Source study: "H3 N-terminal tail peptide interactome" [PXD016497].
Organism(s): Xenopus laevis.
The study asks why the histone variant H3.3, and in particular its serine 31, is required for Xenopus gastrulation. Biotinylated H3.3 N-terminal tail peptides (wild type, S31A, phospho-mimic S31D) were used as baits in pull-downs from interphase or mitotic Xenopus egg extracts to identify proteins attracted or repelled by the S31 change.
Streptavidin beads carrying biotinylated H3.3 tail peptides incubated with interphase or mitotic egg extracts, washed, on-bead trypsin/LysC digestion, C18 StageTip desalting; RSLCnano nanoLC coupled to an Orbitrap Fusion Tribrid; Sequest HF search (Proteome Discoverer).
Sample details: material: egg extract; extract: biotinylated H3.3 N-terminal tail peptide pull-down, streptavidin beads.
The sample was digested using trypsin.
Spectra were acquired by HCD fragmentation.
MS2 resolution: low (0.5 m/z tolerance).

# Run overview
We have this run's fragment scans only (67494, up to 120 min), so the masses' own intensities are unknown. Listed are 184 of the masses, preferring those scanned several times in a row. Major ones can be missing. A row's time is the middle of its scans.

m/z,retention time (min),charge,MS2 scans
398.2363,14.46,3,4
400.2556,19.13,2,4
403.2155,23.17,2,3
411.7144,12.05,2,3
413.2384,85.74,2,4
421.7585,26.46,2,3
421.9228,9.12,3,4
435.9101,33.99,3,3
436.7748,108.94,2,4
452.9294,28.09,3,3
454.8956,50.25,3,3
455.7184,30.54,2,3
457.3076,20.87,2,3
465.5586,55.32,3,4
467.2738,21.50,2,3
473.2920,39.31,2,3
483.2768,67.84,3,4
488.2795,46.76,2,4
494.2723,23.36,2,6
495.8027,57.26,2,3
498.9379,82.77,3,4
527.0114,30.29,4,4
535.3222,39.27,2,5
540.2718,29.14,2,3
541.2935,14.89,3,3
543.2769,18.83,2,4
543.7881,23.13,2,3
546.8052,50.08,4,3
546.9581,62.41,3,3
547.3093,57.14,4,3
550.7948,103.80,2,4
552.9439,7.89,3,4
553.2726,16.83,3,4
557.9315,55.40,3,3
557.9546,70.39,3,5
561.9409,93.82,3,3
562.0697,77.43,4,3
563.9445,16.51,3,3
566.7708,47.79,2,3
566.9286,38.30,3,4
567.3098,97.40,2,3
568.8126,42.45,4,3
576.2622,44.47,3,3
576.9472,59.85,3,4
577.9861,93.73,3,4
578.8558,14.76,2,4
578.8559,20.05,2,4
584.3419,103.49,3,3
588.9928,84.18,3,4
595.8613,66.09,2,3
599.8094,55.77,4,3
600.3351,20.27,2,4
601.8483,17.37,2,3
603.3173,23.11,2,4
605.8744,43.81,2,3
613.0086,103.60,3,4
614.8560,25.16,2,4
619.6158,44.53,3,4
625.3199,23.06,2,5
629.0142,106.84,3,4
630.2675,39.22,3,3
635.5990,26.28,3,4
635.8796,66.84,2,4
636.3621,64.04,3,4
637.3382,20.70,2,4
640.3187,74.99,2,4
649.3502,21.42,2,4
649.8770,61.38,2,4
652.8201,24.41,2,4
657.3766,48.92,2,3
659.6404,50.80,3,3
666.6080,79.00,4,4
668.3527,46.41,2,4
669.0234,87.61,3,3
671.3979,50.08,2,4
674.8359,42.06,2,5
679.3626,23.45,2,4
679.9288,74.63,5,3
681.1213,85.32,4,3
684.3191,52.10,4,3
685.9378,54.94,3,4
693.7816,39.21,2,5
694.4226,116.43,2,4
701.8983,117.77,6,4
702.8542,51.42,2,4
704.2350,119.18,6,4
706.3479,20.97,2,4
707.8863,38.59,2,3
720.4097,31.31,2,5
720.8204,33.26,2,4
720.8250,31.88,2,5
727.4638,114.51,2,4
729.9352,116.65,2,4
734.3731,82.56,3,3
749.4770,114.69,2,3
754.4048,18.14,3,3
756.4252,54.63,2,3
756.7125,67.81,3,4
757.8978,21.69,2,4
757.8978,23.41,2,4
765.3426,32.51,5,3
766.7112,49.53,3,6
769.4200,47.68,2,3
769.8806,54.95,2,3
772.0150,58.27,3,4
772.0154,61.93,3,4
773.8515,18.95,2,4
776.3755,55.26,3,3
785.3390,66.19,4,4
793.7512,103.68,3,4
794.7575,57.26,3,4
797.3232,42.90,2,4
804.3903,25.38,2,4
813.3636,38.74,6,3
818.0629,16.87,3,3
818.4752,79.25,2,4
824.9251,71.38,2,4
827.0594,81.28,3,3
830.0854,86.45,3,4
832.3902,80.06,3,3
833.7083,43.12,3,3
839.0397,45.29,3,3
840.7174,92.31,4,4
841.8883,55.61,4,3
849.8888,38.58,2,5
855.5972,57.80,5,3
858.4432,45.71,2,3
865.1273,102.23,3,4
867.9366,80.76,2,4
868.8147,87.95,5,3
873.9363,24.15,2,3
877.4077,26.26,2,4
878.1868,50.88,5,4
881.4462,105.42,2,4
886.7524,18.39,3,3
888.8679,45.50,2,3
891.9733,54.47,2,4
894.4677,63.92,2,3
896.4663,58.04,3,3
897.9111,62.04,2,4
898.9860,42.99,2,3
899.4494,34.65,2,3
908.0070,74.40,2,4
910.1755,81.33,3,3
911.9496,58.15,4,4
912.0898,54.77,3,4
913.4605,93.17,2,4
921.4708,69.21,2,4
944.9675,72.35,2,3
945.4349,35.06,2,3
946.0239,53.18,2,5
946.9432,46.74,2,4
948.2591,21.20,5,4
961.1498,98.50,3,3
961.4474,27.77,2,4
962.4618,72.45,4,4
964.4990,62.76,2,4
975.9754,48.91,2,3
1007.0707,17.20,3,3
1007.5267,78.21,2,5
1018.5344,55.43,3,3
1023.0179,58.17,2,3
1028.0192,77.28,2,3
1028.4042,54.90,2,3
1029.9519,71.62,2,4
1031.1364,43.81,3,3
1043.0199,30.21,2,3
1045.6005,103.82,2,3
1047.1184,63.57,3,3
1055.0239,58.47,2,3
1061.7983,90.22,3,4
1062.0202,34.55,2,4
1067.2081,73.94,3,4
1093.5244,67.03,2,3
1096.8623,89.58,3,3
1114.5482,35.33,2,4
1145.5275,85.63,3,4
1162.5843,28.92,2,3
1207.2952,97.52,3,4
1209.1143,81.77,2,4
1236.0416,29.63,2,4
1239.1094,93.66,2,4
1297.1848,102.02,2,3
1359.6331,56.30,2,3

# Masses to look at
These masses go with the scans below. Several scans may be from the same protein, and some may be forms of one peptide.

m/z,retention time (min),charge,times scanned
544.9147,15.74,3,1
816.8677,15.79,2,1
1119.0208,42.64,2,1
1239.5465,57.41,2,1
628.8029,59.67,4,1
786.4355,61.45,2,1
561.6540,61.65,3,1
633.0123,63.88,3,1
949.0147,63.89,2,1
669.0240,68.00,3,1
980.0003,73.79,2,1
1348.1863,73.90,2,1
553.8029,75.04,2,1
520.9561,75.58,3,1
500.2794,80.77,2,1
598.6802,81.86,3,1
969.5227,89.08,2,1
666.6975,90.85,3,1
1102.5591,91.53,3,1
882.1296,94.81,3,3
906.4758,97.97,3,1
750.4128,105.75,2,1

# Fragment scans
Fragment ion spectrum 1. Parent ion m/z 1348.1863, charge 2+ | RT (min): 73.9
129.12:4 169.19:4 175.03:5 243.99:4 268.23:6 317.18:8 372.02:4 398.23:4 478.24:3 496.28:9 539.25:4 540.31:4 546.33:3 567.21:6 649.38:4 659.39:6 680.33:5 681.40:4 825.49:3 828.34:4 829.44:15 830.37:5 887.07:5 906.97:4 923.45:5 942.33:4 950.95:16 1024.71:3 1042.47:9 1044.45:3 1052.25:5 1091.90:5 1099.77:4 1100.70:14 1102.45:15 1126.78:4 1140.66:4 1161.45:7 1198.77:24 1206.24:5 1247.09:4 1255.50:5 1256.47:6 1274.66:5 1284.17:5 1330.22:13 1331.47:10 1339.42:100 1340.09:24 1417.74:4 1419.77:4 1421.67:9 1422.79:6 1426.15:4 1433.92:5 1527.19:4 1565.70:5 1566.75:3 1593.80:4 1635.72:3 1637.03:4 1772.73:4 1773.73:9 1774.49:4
Suggested sequence: EGLPVALDKHTLGFDTGDAVLNDAAR, near certain, 99%
Peak annotations: 175.03 = y1, 317.18 = y3, 546.33 = y5, 659.39 = y6, 829.44 = y8, 1102.45 = y11, 1421.67 = y14, 1635.72 = y16, 1772.73 = y17, 887.07 = y17++, 950.95 = y18++, 1100.70 = y21++, 1198.77 = y23++, 496.28 = b5, 567.21 = b6, 680.33 = b7, 923.45 = b9, 1161.45 = b11, 1274.66 = b12, 1331.47 = b13, 1593.80 = b15, 169.19 = b2-H2O, 478.24 = b5-H2O, 1042.47 = b10-H2O, 539.25 = a6, 1565.70 = a15, 1339.42 = p-H2O++, 1340.09 = p-NH3++, 830.37 = y8 13C, 1422.79 = y14 13C

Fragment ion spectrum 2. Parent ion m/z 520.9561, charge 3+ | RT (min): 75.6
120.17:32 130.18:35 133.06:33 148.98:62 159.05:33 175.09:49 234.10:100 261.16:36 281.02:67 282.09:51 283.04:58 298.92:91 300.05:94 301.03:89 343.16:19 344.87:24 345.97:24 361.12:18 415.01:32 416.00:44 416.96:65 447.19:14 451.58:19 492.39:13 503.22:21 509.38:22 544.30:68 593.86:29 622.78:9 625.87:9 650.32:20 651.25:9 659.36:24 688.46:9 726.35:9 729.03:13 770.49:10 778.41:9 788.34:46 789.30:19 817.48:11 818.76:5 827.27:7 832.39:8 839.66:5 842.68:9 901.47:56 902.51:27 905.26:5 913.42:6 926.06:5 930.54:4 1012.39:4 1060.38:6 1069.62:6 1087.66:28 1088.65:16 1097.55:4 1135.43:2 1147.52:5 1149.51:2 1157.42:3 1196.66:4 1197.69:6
Suggested sequence: NFLVWLEDQKIR, near certain, 99%
Peak annotations: 175.09 = y1, 544.30 = y4, 659.36 = y5, 788.34 = y6, 901.47 = y7, 1087.66 = y8, 593.86 = y9++, 650.32 = y10++, 509.38 = b8++, 1069.62 = y8-H2O, 234.10 = a2, 451.58 = b7++ or y7++, 120.17 = imm. F, 159.05 = imm. W, 789.30 = y6 13C, 1088.65 = y8 13C

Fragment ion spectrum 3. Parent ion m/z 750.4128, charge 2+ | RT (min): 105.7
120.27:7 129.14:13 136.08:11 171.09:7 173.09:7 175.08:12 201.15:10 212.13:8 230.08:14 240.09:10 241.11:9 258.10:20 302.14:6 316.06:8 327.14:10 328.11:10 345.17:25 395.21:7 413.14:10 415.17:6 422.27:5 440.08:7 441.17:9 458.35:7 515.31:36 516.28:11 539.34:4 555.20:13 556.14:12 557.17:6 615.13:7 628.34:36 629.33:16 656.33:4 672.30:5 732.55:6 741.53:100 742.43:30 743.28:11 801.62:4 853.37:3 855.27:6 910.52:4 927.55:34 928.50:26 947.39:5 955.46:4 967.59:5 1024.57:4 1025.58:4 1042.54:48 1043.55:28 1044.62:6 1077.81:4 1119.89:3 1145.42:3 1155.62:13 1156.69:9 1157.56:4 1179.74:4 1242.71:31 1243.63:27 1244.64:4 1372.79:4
Suggested sequence: QESIDWLLGLAVR, near certain, 99%
Peak annotations: 175.08 = y1, 515.31 = y5, 628.34 = y6, 927.55 = y8, 1042.54 = y9, 1242.71 = y11, 258.10 = b2, 910.52 = y8-NH3, 240.09 = b2-H2O, 327.14 = b3-H2O, 440.08 = b4-H2O, 441.17 = b4-NH3, 555.20 = b5-H2O, 967.59 = b8-H2O, 230.08 = a2, 345.17 = b3 or y3, 1155.62 = b10 or y10, 516.28 = y5 13C, 629.33 = y6 13C, 928.50 = y8 13C, 1043.55 = y9 13C, 1243.63 = y11 13C

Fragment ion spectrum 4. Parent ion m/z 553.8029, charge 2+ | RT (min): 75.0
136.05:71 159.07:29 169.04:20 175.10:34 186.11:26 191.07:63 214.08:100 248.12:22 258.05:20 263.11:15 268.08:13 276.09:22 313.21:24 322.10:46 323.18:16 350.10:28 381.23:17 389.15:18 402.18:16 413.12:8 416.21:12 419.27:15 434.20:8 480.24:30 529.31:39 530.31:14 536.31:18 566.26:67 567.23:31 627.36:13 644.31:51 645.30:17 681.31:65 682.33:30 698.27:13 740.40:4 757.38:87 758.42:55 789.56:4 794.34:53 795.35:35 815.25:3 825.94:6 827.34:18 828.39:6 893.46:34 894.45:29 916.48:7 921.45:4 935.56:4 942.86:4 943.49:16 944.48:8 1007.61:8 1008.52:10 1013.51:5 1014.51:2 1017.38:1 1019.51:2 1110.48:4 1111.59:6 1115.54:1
Suggested sequence: VNVIDFPFR, near certain, 99%
Peak annotations: 175.10 = y1, 322.10 = y2, 419.27 = y3, 566.26 = y4, 681.31 = y5, 794.34 = y6, 893.46 = y7, 1007.61 = y8, 214.08 = b2, 313.21 = b3, 402.18 = y3-NH3, 186.11 = a2, 567.23 = y4 13C, 682.33 = y5 13C, 795.35 = y6 13C

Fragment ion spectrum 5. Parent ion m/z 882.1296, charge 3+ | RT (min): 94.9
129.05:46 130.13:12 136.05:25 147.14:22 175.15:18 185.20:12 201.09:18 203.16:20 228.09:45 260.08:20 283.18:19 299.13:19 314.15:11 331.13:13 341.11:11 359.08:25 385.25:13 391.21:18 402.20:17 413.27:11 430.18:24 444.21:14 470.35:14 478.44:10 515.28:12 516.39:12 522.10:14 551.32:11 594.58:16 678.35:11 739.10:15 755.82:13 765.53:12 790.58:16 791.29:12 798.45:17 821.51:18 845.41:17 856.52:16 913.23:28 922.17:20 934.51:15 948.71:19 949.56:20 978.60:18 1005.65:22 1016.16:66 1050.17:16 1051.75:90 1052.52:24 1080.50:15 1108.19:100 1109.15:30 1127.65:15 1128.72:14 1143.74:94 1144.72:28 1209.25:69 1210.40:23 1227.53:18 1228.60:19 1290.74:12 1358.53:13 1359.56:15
Suggested sequence: AGVMALANLLQIQRHDDYLMMLK, near certain, 99%
Peak annotations: 147.14 = y1, 260.08 = y2, 391.21 = y3, 522.10 = y4, 798.45 = y6, 913.23 = y7, 1016.16 = y16++, 1051.75 = y17++, 1108.19 = y18++, 1143.74 = y19++, 1209.25 = y20++, 129.05 = b2, 228.09 = b3, 359.08 = b4, 430.18 = b5, 1005.65 = b18++, 1127.65 = b20++, 341.11 = b4-H2O, 331.13 = a4, 402.20 = a5, 136.05 = imm. Y

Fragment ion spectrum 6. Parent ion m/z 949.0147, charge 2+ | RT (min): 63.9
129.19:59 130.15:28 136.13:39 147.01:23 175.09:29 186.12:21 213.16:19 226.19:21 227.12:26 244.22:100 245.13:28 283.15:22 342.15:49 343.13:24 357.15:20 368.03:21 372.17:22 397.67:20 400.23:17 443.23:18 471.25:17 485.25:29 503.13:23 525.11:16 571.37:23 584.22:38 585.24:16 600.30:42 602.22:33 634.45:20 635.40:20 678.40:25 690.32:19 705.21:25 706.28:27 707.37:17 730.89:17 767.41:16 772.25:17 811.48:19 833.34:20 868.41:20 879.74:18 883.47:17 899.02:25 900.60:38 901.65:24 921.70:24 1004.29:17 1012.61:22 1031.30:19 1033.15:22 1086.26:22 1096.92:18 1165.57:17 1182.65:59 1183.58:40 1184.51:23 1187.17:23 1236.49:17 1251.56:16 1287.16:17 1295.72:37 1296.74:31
Suggested sequence: TDQGTVIGLLNANPMKPK, near certain, 99%
Peak annotations: 147.01 = y1, 244.22 = y2, 372.17 = y3, 600.30 = y5, 1012.61 = y9, 1182.65 = y11, 1295.72 = y12, 503.13 = b5, 602.22 = b6, 772.25 = b8, 129.19 = y1-H2O, 226.19 = y2-H2O, 227.12 = y2-NH3, 767.41 = y7-H2O, 584.22 = b6-H2O, 868.41 = b9-NH3, 485.25 = y4-H2O or b5-H2O, 1165.57 = b12-H2O or y11-NH3, 1296.74 = y12 13C

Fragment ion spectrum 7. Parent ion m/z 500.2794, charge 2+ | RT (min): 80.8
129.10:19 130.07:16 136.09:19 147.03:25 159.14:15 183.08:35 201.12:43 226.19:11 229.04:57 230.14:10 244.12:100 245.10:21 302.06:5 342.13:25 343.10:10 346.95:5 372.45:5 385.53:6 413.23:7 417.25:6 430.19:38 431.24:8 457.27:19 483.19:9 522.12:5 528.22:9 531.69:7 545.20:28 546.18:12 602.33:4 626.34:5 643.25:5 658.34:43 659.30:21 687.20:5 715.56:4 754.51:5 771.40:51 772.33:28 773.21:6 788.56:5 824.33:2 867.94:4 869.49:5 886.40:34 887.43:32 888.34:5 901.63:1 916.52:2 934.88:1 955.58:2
Suggested sequence: LDLLDWPK, near certain, 99%
Peak annotations: 147.03 = y1, 244.12 = y2, 430.19 = y3, 545.20 = y4, 658.34 = y5, 771.40 = y6, 886.40 = y7, 229.04 = b2, 342.13 = b3, 129.10 = y1-H2O, 226.19 = y2-H2O, 413.23 = y3-NH3, 528.22 = y4-NH3, 869.49 = y7-NH3, 201.12 = a2, 159.14 = imm. W, 431.24 = y3 13C, 546.18 = y4 13C, 659.30 = y5 13C, 772.33 = y6 13C

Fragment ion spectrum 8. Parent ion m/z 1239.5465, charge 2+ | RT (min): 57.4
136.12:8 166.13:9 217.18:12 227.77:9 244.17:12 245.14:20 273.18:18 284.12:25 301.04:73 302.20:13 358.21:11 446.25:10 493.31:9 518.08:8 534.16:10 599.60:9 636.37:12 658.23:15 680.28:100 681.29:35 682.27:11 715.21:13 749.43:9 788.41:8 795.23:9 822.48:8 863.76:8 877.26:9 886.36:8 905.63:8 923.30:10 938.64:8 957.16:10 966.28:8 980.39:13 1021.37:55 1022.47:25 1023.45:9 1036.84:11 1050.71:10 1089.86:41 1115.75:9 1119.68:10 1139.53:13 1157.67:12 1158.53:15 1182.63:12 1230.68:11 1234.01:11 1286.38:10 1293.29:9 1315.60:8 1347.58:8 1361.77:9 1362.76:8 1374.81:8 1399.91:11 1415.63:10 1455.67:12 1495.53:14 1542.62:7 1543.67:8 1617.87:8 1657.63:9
Suggested sequence: YHPFLYDQETYPEDPYASSR, very likely, 90%
Peak annotations: 680.28 = y6, 795.23 = y7, 1021.37 = y9, 1542.62 = y13, 1657.63 = y14, 1089.86 = y18++, 301.04 = b2, 658.23 = b5, 245.14 = y2-NH3, 273.18 = a2, 1230.68 = p-H2O++, 681.29 = y6 13C, 1022.47 = y9 13C, 1543.67 = y13 13C

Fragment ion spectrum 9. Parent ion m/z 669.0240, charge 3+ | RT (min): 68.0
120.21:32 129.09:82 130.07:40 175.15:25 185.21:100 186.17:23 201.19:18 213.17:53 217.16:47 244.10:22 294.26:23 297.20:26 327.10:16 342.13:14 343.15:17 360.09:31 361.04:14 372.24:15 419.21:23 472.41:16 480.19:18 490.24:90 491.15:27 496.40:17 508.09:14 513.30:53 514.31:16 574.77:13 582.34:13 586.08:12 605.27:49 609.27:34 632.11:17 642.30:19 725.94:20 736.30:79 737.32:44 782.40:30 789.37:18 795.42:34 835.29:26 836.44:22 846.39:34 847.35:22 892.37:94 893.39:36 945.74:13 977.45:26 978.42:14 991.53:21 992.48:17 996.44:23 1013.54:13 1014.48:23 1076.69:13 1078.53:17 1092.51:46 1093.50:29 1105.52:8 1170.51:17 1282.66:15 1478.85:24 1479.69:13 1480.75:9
Suggested sequence: IVEGKPVGFSVGVMDAPFR, near certain, 99%
Peak annotations: 175.15 = y1, 419.21 = y3, 490.24 = y4, 605.27 = y5, 736.30 = y6, 835.29 = y7, 892.37 = y8, 991.53 = y9, 496.40 = y9++, 1078.53 = y10, 1282.66 = y12, 642.30 = y12++, 1478.85 = y14, 213.17 = b2, 342.13 = b3, 1014.48 = b10, 508.09 = b10++, 1170.51 = b12, 586.08 = b12++, 185.21 = a2, 120.21 = imm. F, 491.15 = y4 13C, 737.32 = y6 13C, 893.39 = y8 13C, 992.48 = y9 13C, 1479.69 = y14 13C

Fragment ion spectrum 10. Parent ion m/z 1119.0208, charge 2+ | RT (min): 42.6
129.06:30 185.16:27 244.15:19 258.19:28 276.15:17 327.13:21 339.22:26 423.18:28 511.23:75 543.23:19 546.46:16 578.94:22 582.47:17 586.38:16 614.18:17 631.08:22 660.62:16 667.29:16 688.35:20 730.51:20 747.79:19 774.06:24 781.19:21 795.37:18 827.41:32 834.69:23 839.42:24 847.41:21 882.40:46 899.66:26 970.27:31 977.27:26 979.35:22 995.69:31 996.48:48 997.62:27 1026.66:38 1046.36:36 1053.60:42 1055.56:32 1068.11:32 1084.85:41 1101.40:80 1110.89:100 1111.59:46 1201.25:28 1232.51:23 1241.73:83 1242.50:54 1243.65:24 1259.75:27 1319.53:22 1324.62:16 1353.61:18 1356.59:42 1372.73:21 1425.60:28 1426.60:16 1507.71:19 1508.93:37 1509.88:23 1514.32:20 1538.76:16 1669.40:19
Suggested sequence: NADSQDVHEFVLSKEDFEK, near certain, 99%
Peak annotations: 276.15 = y2, 423.18 = y3, 667.29 = y5, 795.37 = y6, 882.40 = y7, 995.69 = y8, 1241.73 = y10, 1507.71 = y12, 1026.66 = y17++, 631.08 = b6, 730.51 = b7, 996.48 = b9, 129.06 = y1-H2O, 258.19 = y2-H2O, 1353.61 = y11-NH3, 614.18 = b6-NH3, 979.35 = b9-NH3, 1425.60 = b13-NH3, 839.42 = a8, 1110.89 = p-NH3++, 997.62 = b9 13C, 1426.60 = b13-NH3 13C

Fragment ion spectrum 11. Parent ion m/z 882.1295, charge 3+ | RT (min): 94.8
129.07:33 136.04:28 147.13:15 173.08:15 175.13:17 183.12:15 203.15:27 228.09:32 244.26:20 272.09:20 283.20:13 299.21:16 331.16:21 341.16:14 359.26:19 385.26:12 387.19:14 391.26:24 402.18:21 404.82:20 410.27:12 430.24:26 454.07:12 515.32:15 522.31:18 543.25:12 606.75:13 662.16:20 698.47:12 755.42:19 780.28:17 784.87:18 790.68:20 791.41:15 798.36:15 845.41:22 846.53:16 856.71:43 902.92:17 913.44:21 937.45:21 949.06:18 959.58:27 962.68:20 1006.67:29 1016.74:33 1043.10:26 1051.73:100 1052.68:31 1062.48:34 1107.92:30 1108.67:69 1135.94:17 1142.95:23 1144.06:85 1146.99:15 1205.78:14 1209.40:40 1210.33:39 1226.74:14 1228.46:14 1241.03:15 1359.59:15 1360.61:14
Same precursor as scan 5 and at about the same time. Shared peaks include scan 5's y3, y4, y6, y7, y17++, y18++, y19++ and y20++.
Suggested sequence: AGVMALANLLQIQRHDDYLMMLK, near certain, 99%
Peak annotations: 147.13 = y1, 391.26 = y3, 522.31 = y4, 798.36 = y6, 913.44 = y7, 902.92 = y14++, 1051.73 = y17++, 1107.92 = y18++, 1144.06 = y19++, 1209.40 = y20++, 129.07 = b2, 228.09 = b3, 359.26 = b4, 430.24 = b5, 543.25 = b6, 1062.48 = b19++, 341.16 = b4-H2O, 331.16 = a4, 402.18 = a5, 136.04 = imm. Y

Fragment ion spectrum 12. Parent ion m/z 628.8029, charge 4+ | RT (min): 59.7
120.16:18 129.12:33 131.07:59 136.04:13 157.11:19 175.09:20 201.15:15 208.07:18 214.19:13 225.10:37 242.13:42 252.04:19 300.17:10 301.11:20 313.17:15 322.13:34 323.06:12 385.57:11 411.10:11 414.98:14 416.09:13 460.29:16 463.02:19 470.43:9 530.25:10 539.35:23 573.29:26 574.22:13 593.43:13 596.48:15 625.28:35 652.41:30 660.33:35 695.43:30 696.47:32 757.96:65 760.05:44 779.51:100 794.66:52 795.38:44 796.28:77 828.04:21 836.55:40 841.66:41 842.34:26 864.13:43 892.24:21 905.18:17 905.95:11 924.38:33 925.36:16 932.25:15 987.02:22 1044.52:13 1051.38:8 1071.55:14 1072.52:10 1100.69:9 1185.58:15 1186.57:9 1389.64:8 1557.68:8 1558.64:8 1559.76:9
Suggested sequence: LQALDYHNPAGFNFKDETEFR, near certain, 99%
Peak annotations: 175.09 = y1, 322.13 = y2, 796.28 = y6, 924.38 = y7, 1071.55 = y8, 1185.58 = y9, 593.43 = y9++, 1389.64 = y11, 695.43 = y11++, 1557.68 = y13, 779.51 = y13++, 836.55 = y14++, 905.18 = y15++, 696.47 = y17+++, 1100.69 = y18++, 757.96 = y19+++, 242.13 = b2, 313.17 = b3, 795.38 = b14++, 573.29 = b15+++, 225.10 = b2-NH3, 214.19 = a2, 157.11 = y1-H2O or b3++, 120.16 = imm. F, 136.04 = imm. Y, 925.36 = y7 13C, 1072.52 = y8 13C, 1186.57 = y9 13C, 1558.64 = y13 13C

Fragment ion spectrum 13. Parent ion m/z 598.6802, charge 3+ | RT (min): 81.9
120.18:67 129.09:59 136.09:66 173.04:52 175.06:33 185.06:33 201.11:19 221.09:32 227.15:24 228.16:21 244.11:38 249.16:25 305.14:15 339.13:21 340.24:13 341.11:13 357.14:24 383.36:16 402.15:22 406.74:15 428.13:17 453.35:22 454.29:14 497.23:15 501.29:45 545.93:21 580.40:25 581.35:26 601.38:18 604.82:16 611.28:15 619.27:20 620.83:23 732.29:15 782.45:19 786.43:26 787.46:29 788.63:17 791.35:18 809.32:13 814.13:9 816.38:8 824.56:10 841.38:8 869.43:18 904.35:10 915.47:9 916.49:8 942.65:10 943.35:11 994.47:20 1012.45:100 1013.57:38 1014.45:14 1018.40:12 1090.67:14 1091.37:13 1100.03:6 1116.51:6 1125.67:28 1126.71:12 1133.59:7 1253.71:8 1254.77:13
Suggested sequence: LANELKIPEWVVNLR, near certain, 99%
Peak annotations: 175.06 = y1, 402.15 = y3, 501.29 = y4, 786.43 = y6, 915.47 = y7, 1012.45 = y8, 1125.67 = y9, 1253.71 = y10, 841.38 = y14++, 185.06 = b2, 428.13 = b4, 782.45 = b7, 994.47 = y8-H2O, 1013.57 = y8 13C, 1126.71 = y9 13C

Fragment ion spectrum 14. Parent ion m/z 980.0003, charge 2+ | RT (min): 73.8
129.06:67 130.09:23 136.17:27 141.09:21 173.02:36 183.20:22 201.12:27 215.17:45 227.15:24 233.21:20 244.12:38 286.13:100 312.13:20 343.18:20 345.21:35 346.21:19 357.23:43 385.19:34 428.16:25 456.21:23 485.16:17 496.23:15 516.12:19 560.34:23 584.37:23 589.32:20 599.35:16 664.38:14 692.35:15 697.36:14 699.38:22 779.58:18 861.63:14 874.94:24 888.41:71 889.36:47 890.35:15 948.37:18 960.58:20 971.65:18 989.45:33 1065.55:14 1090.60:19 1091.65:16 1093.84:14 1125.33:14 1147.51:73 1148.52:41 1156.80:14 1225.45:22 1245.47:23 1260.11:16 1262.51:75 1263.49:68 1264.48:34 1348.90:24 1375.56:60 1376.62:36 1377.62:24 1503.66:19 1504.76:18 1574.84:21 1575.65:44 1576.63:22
Suggested sequence: TALVAQLDGTTPVCEDIGR, near certain, 99%
Peak annotations: 345.21 = y3, 589.32 = y5, 692.35 = y6, 888.41 = y8, 989.45 = y9, 1090.60 = y10, 1147.51 = y11, 1262.51 = y12, 1375.56 = y13, 1503.66 = y14, 1574.84 = y15, 173.02 = b2, 286.13 = b3, 385.19 = b4, 456.21 = b5, 584.37 = b6, 697.36 = b7, 1245.47 = y12-NH3, 357.23 = a4, 428.16 = a5, 889.36 = y8 13C, 1091.65 = y10 13C, 1148.52 = y11 13C, 1263.49 = y12 13C, 1376.62 = y13 13C, 1504.76 = y14 13C

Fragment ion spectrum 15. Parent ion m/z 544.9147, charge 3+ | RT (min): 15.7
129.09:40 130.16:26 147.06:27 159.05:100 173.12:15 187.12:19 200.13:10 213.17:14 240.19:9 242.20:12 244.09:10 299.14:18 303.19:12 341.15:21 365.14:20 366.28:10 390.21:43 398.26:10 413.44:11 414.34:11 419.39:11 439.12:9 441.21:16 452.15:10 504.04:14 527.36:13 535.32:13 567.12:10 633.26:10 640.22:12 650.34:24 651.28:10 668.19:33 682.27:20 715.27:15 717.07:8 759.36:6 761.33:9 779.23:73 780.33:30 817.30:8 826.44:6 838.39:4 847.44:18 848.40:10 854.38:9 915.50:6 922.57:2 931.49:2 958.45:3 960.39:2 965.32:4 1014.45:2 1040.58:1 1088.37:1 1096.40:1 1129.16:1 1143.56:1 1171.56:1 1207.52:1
Suggested sequence: NIHSSEWPDQYEK, near certain, 99%
Peak annotations: 147.06 = y1, 439.12 = y3, 567.12 = y4, 682.27 = y5, 779.23 = y6, 390.21 = y6++, 965.32 = y7, 365.14 = b3, 452.15 = b4, 668.19 = b6, 854.38 = b7, 129.09 = y1-H2O, 761.33 = y6-H2O, 200.13 = a2, 159.05 = imm. W, 780.33 = y6 13C

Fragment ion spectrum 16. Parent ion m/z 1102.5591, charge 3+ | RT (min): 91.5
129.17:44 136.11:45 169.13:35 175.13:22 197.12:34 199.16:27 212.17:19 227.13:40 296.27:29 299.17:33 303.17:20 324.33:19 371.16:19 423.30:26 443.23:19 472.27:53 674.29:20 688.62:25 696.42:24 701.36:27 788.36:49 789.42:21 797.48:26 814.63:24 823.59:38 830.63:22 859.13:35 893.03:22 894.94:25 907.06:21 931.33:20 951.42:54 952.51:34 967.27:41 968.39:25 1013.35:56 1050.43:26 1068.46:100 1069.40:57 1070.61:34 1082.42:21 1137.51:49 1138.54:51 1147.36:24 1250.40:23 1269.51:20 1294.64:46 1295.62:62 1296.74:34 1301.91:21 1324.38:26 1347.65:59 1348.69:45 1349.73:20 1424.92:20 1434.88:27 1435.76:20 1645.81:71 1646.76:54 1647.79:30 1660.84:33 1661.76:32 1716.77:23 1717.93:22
Suggested sequence: GRNDTFYLTPEPVVAPNSPIWYSTQPISR, near certain, 99%
Peak annotations: 175.13 = y1, 472.27 = y4, 701.36 = y6, 788.36 = y7, 951.42 = y8, 1137.51 = y9, 1347.65 = y11, 1434.88 = y12, 1645.81 = y14, 823.59 = y14++, 1716.77 = y15, 859.13 = y15++, 443.23 = b4, 967.27 = b8, 1068.46 = b9, 1294.64 = b11, 696.42 = b12++, 1660.84 = b15, 830.63 = b15++, 1050.43 = b9-H2O, 674.29 = b6-NH3 or y11++, 136.11 = imm. Y, 789.42 = y7 13C, 952.51 = y8 13C, 968.39 = b8 13C, 1069.40 = b9 13C, 1348.69 = y11 13C, 1435.76 = y12 13C, 1646.76 = y14 13C, 1661.76 = b15 13C, 1717.93 = y15 13C

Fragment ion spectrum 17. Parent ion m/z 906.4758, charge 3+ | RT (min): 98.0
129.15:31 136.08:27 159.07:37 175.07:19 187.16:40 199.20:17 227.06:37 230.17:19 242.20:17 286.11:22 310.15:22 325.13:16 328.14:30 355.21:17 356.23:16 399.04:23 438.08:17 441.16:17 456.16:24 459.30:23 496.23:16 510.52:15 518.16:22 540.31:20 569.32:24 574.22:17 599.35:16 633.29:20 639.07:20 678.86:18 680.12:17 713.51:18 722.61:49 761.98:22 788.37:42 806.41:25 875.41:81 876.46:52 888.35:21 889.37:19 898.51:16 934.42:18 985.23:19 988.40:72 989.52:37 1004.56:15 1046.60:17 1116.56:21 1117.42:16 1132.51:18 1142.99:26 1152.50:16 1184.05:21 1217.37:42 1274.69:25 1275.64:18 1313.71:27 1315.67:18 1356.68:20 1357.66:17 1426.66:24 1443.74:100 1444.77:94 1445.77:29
Suggested sequence: SVVSYAQALQNIPETQLSTLDNGLR, near certain, 99%
Peak annotations: 175.07 = y1, 459.30 = y4, 230.17 = y4++, 574.22 = y5, 788.37 = y7, 875.41 = y8, 988.40 = y9, 1116.56 = y10, 1443.74 = y13, 722.61 = y13++, 1315.67 = y24++, 187.16 = b2, 286.11 = b3, 806.41 = b8, 1274.69 = b12, 441.16 = y4-H2O, 713.51 = y13-H2O++, 355.21 = b4-H2O, 159.07 = a2, 136.08 = imm. Y, 876.46 = y8 13C, 989.52 = y9 13C, 1117.42 = y10 13C, 1275.64 = b12 13C, 1444.77 = y13 13C

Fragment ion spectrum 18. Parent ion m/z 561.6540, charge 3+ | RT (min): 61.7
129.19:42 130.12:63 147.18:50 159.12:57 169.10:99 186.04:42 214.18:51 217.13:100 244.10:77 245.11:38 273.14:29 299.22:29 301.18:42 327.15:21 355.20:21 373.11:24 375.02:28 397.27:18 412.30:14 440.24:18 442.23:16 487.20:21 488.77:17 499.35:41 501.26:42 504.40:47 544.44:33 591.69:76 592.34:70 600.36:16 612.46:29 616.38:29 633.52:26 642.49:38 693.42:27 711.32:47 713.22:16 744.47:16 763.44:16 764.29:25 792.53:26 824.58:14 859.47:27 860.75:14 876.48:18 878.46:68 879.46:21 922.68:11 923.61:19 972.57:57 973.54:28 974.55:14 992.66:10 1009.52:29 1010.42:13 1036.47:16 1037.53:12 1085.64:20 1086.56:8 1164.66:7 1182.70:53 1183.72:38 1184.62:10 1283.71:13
Suggested sequence: VNWTPIIDKENLIK, near certain, 99%
Peak annotations: 147.18 = y1, 244.10 = y4++, 616.38 = y5, 744.47 = y6, 859.47 = y7, 972.57 = y8, 1085.64 = y9, 1182.70 = y10, 591.69 = y10++, 1283.71 = y11, 642.49 = y11++, 792.53 = y13++, 214.18 = b2, 501.26 = b4, 711.32 = b6, 824.58 = b7, 129.19 = y1-H2O, 355.20 = y3-H2O, 1164.66 = y10-H2O, 633.52 = y11-H2O++, 693.42 = b6-H2O, 186.04 = a2, 487.20 = y4 or y8++, 159.12 = imm. W, 973.54 = y8 13C, 1086.56 = y9 13C, 1183.72 = y10 13C

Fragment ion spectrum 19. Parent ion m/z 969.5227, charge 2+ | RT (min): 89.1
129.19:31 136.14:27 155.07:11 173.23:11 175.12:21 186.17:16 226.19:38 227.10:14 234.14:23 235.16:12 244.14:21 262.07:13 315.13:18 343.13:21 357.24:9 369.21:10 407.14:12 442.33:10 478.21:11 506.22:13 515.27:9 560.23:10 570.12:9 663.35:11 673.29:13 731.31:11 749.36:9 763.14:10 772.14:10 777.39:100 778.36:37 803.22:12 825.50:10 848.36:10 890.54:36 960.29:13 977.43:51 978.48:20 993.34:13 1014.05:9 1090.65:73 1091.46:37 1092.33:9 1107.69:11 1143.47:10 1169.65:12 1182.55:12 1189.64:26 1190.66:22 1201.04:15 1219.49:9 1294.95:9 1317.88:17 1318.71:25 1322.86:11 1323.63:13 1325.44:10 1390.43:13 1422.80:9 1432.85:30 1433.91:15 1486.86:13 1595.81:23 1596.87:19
Suggested sequence: ATAVYDQVLSIPTQLYR, near certain, 98%
Peak annotations: 175.12 = y1, 777.39 = y6, 890.54 = y7, 977.43 = y8, 1090.65 = y9, 1189.64 = y10, 1317.88 = y11, 1432.85 = y12, 1595.81 = y13, 173.23 = b2, 244.14 = b3, 343.13 = b4, 506.22 = b5, 749.36 = b7, 848.36 = b8, 663.35 = y5-NH3, 155.07 = b2-H2O, 226.19 = b3-H2O, 731.31 = b7-H2O, 315.13 = a4, 478.21 = a5, 136.14 = imm. Y, 778.36 = y6 13C, 978.48 = y8 13C, 1091.46 = y9 13C, 1190.66 = y10 13C, 1433.91 = y12 13C, 1596.87 = y13 13C

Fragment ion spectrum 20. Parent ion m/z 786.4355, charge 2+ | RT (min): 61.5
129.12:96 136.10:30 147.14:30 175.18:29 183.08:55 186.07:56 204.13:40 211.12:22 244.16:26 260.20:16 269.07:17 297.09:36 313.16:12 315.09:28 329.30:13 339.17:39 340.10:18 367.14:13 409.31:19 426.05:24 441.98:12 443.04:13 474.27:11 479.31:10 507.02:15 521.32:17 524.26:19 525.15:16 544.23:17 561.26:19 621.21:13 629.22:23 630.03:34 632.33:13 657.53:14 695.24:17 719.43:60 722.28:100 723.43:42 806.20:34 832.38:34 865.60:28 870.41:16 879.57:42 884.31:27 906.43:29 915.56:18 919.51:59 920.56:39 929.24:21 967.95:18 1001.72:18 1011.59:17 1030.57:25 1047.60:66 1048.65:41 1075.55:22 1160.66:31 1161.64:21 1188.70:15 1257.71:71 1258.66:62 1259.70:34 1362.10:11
Suggested sequence: EGQPIQSISASTLLK, near certain, 99%
Peak annotations: 147.14 = y1, 260.20 = y2, 474.27 = y4, 561.26 = y5, 632.33 = y6, 719.43 = y7, 832.38 = y8, 919.51 = y9, 1047.60 = y10, 524.26 = y10++, 1160.66 = y11, 1257.71 = y12, 315.09 = b3, 1011.59 = b10, 129.12 = y1-H2O, 544.23 = y5-NH3, 1030.57 = y10-NH3, 297.09 = b3-H2O, 722.28 = b7-H2O or y14++, 920.56 = y9 13C, 1048.65 = y10 13C, 1161.64 = y11 13C, 1258.66 = y12 13C

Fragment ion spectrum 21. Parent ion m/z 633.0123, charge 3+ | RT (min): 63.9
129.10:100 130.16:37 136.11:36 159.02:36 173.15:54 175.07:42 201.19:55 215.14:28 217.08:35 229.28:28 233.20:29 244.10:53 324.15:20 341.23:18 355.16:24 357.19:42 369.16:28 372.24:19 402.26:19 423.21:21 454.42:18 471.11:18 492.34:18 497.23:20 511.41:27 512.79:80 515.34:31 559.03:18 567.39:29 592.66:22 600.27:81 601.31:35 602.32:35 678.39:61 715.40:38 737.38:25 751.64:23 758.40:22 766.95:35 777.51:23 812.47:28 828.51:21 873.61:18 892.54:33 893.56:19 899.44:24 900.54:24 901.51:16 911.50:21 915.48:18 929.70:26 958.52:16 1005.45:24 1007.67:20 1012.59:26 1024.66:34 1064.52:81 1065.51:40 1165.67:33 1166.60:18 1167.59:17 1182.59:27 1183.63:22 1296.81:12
Same neutral mass as scan 6, at another charge and at about the same time. The peaks in common include that scan's b6, y2, y3, y5, y9 and y11.
Suggested sequence: TDQGTVIGLLNANPMKPK, near certain, 99%
Peak annotations: 244.10 = y2, 372.24 = y3, 600.27 = y5, 899.44 = y8, 1012.59 = y9, 1182.59 = y11, 217.08 = b2, 402.26 = b4, 602.32 = b6, 715.40 = b7, 592.66 = b12++, 129.10 = y1-H2O, 355.16 = y3-NH3, 1165.67 = b12-H2O or y11-NH3, 601.31 = y5 13C

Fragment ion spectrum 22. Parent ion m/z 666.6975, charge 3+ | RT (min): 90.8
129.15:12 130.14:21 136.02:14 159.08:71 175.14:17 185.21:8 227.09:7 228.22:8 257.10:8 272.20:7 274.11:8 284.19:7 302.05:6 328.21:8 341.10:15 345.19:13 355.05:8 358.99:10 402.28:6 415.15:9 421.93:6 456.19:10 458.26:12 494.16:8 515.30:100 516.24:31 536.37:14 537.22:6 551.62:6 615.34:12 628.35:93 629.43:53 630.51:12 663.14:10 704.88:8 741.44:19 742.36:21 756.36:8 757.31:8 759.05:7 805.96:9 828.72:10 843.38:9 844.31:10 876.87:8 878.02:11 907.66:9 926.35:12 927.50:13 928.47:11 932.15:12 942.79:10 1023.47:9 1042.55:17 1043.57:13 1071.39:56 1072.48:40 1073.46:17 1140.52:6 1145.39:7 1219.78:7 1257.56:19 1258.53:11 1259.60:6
Against scan 3, this peptide measures about 498.26 Da heavier. Recurring here: that scan's y1, y5, y6, y8 and y9. Moved by the same mass: that scan's b2 to 756.36 (b6 here).
Suggested sequence: VQDRQESIDWLLGLAVR, near certain, 99%
Peak annotations: 175.14 = y1, 274.11 = y2, 345.19 = y3, 458.26 = y4, 515.30 = y5, 628.35 = y6, 741.44 = y7, 927.50 = y8, 1042.55 = y9, 828.72 = y14++, 228.22 = b2, 756.36 = b6, 843.38 = b7, 1071.39 = b9, 536.37 = b9++, 1257.56 = b10, 742.36 = b12++, 257.10 = y2-NH3, 328.21 = y3-NH3, 159.08 = imm. W, 516.24 = y5 13C, 1043.57 = y9 13C, 1072.48 = b9 13C, 1258.53 = b10 13C

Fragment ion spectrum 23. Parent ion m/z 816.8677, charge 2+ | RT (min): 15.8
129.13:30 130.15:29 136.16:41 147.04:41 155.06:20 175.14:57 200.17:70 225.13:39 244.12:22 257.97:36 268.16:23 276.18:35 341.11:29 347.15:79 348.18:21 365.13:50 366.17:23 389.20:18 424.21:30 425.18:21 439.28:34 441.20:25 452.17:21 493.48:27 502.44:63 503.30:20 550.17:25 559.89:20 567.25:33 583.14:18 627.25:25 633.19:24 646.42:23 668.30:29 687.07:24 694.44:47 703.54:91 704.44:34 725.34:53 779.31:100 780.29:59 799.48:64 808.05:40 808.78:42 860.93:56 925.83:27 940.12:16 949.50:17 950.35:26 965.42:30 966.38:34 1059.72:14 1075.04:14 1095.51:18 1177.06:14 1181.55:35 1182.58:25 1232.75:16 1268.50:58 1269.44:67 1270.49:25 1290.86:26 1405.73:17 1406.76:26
The same neutral mass as scan 15, at another charge and at about the same time. Recurring here: that scan's b3, b4, b6, y1, y3, y4, y6 and y7.
Suggested sequence: NIHSSEWPDQYEK, near certain, 99%
Peak annotations: 147.04 = y1, 276.18 = y2, 439.28 = y3, 567.25 = y4, 779.31 = y6, 965.42 = y7, 1181.55 = y9, 1268.50 = y10, 1405.73 = y11, 703.54 = y11++, 365.13 = b3, 452.17 = b4, 668.30 = b6, 129.13 = y1-H2O, 550.17 = y4-NH3, 347.15 = b3-H2O, 200.17 = a2, 424.21 = a4, 808.05 = p-H2O++, 808.78 = p-NH3++, 136.16 = imm. Y, 780.29 = y6 13C, 1182.58 = y9 13C

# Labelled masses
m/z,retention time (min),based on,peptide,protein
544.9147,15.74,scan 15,NIHSSEWPDQYEK,a variant or close relative of rtraf
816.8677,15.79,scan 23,NIHSSEWPDQYEK,a variant or close relative of rtraf
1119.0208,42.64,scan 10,NADSQDVHEFVLSKEDFEK,smchd1.L
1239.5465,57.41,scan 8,YHPFLYDQETYPEDPYASSR,smchd1.L
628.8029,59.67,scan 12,LQALDYHNPAGFNFKDETEFR,rtraf
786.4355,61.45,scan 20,EGQPIQSISASTLLK,mcm10
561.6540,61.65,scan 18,VNWTPIIDKENLIK,smchd1.L
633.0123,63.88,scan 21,TDQGTVIGLLNANPMKPK,mcm10
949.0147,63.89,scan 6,TDQGTVIGLLNANPMKPK,mcm10
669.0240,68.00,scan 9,IVEGKPVGFSVGVMDAPFR,smchd1.L
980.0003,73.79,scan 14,TALVAQLDGTTPVCEDIGR,"Cytochrome b-c1 complex subunit 1, mitochondrial (A0A974D564)"
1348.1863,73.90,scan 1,EGLPVALDKHTLGFDTGDAVLNDAAR,a variant or close relative of rtraf
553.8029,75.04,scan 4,VNVIDFPFR,smchd1.L
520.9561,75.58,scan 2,NFLVWLEDQKIR,rtraf
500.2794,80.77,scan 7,LDLLDWPK,smchd1.L
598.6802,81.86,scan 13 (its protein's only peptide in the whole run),LANELKIPEWVVNLR,las1l.L (rests on one peptide)
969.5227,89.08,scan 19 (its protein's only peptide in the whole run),ATAVYDQVLSIPTQLYR,Pre-mRNA-processing factor 39 (A0A8J0UZK9) (rests on one peptide)
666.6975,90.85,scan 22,VQDRQESIDWLLGLAVR,a variant or close relative of rtraf
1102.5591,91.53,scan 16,GRNDTFYLTPEPVVAPNSPIWYSTQPISR,qrich1.S
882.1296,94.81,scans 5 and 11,AGVMALANLLQIQRHDDYLMMLK,rtraf
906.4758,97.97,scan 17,SVVSYAQALQNIPETQLSTLDNGLR,"Cytochrome b-c1 complex subunit 1, mitochondrial (A0A974D564)"
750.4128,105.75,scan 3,QESIDWLLGLAVR,rtraf

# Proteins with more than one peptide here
- Scans 1, 2, 3, 5, 11, 12, 15, 22 and 23: 7 peptides of RNA transcription, translation and transport factor protein (rtraf, Q63ZS0) or of its close relatives.
- Scans 4, 7, 8, 9, 10 and 18: 6 peptides of Structural maintenance of chromosomes flexible hinge domain-containing protein 1 (smchd1.L, A0A1L8FYP6). These scans cover residues 249-267, 422-441, 811-829, 1086-1099, 1250-1257 and 1547-1555 of its 1987 residues.
- Scans 6, 20 and 21: 2 peptides of Protein MCM10 homolog (mcm10, Q5EAW4). These scans cover residues 336-353 and 538-552 of its 860 residues.
- Scans 14 and 17: 2 peptides of Cytochrome b-c1 complex subunit 1, mitochondrial (XELAEV_18024007mg, A0A974D564). These scans cover residues 78-102 and 441-459 of its 524 residues.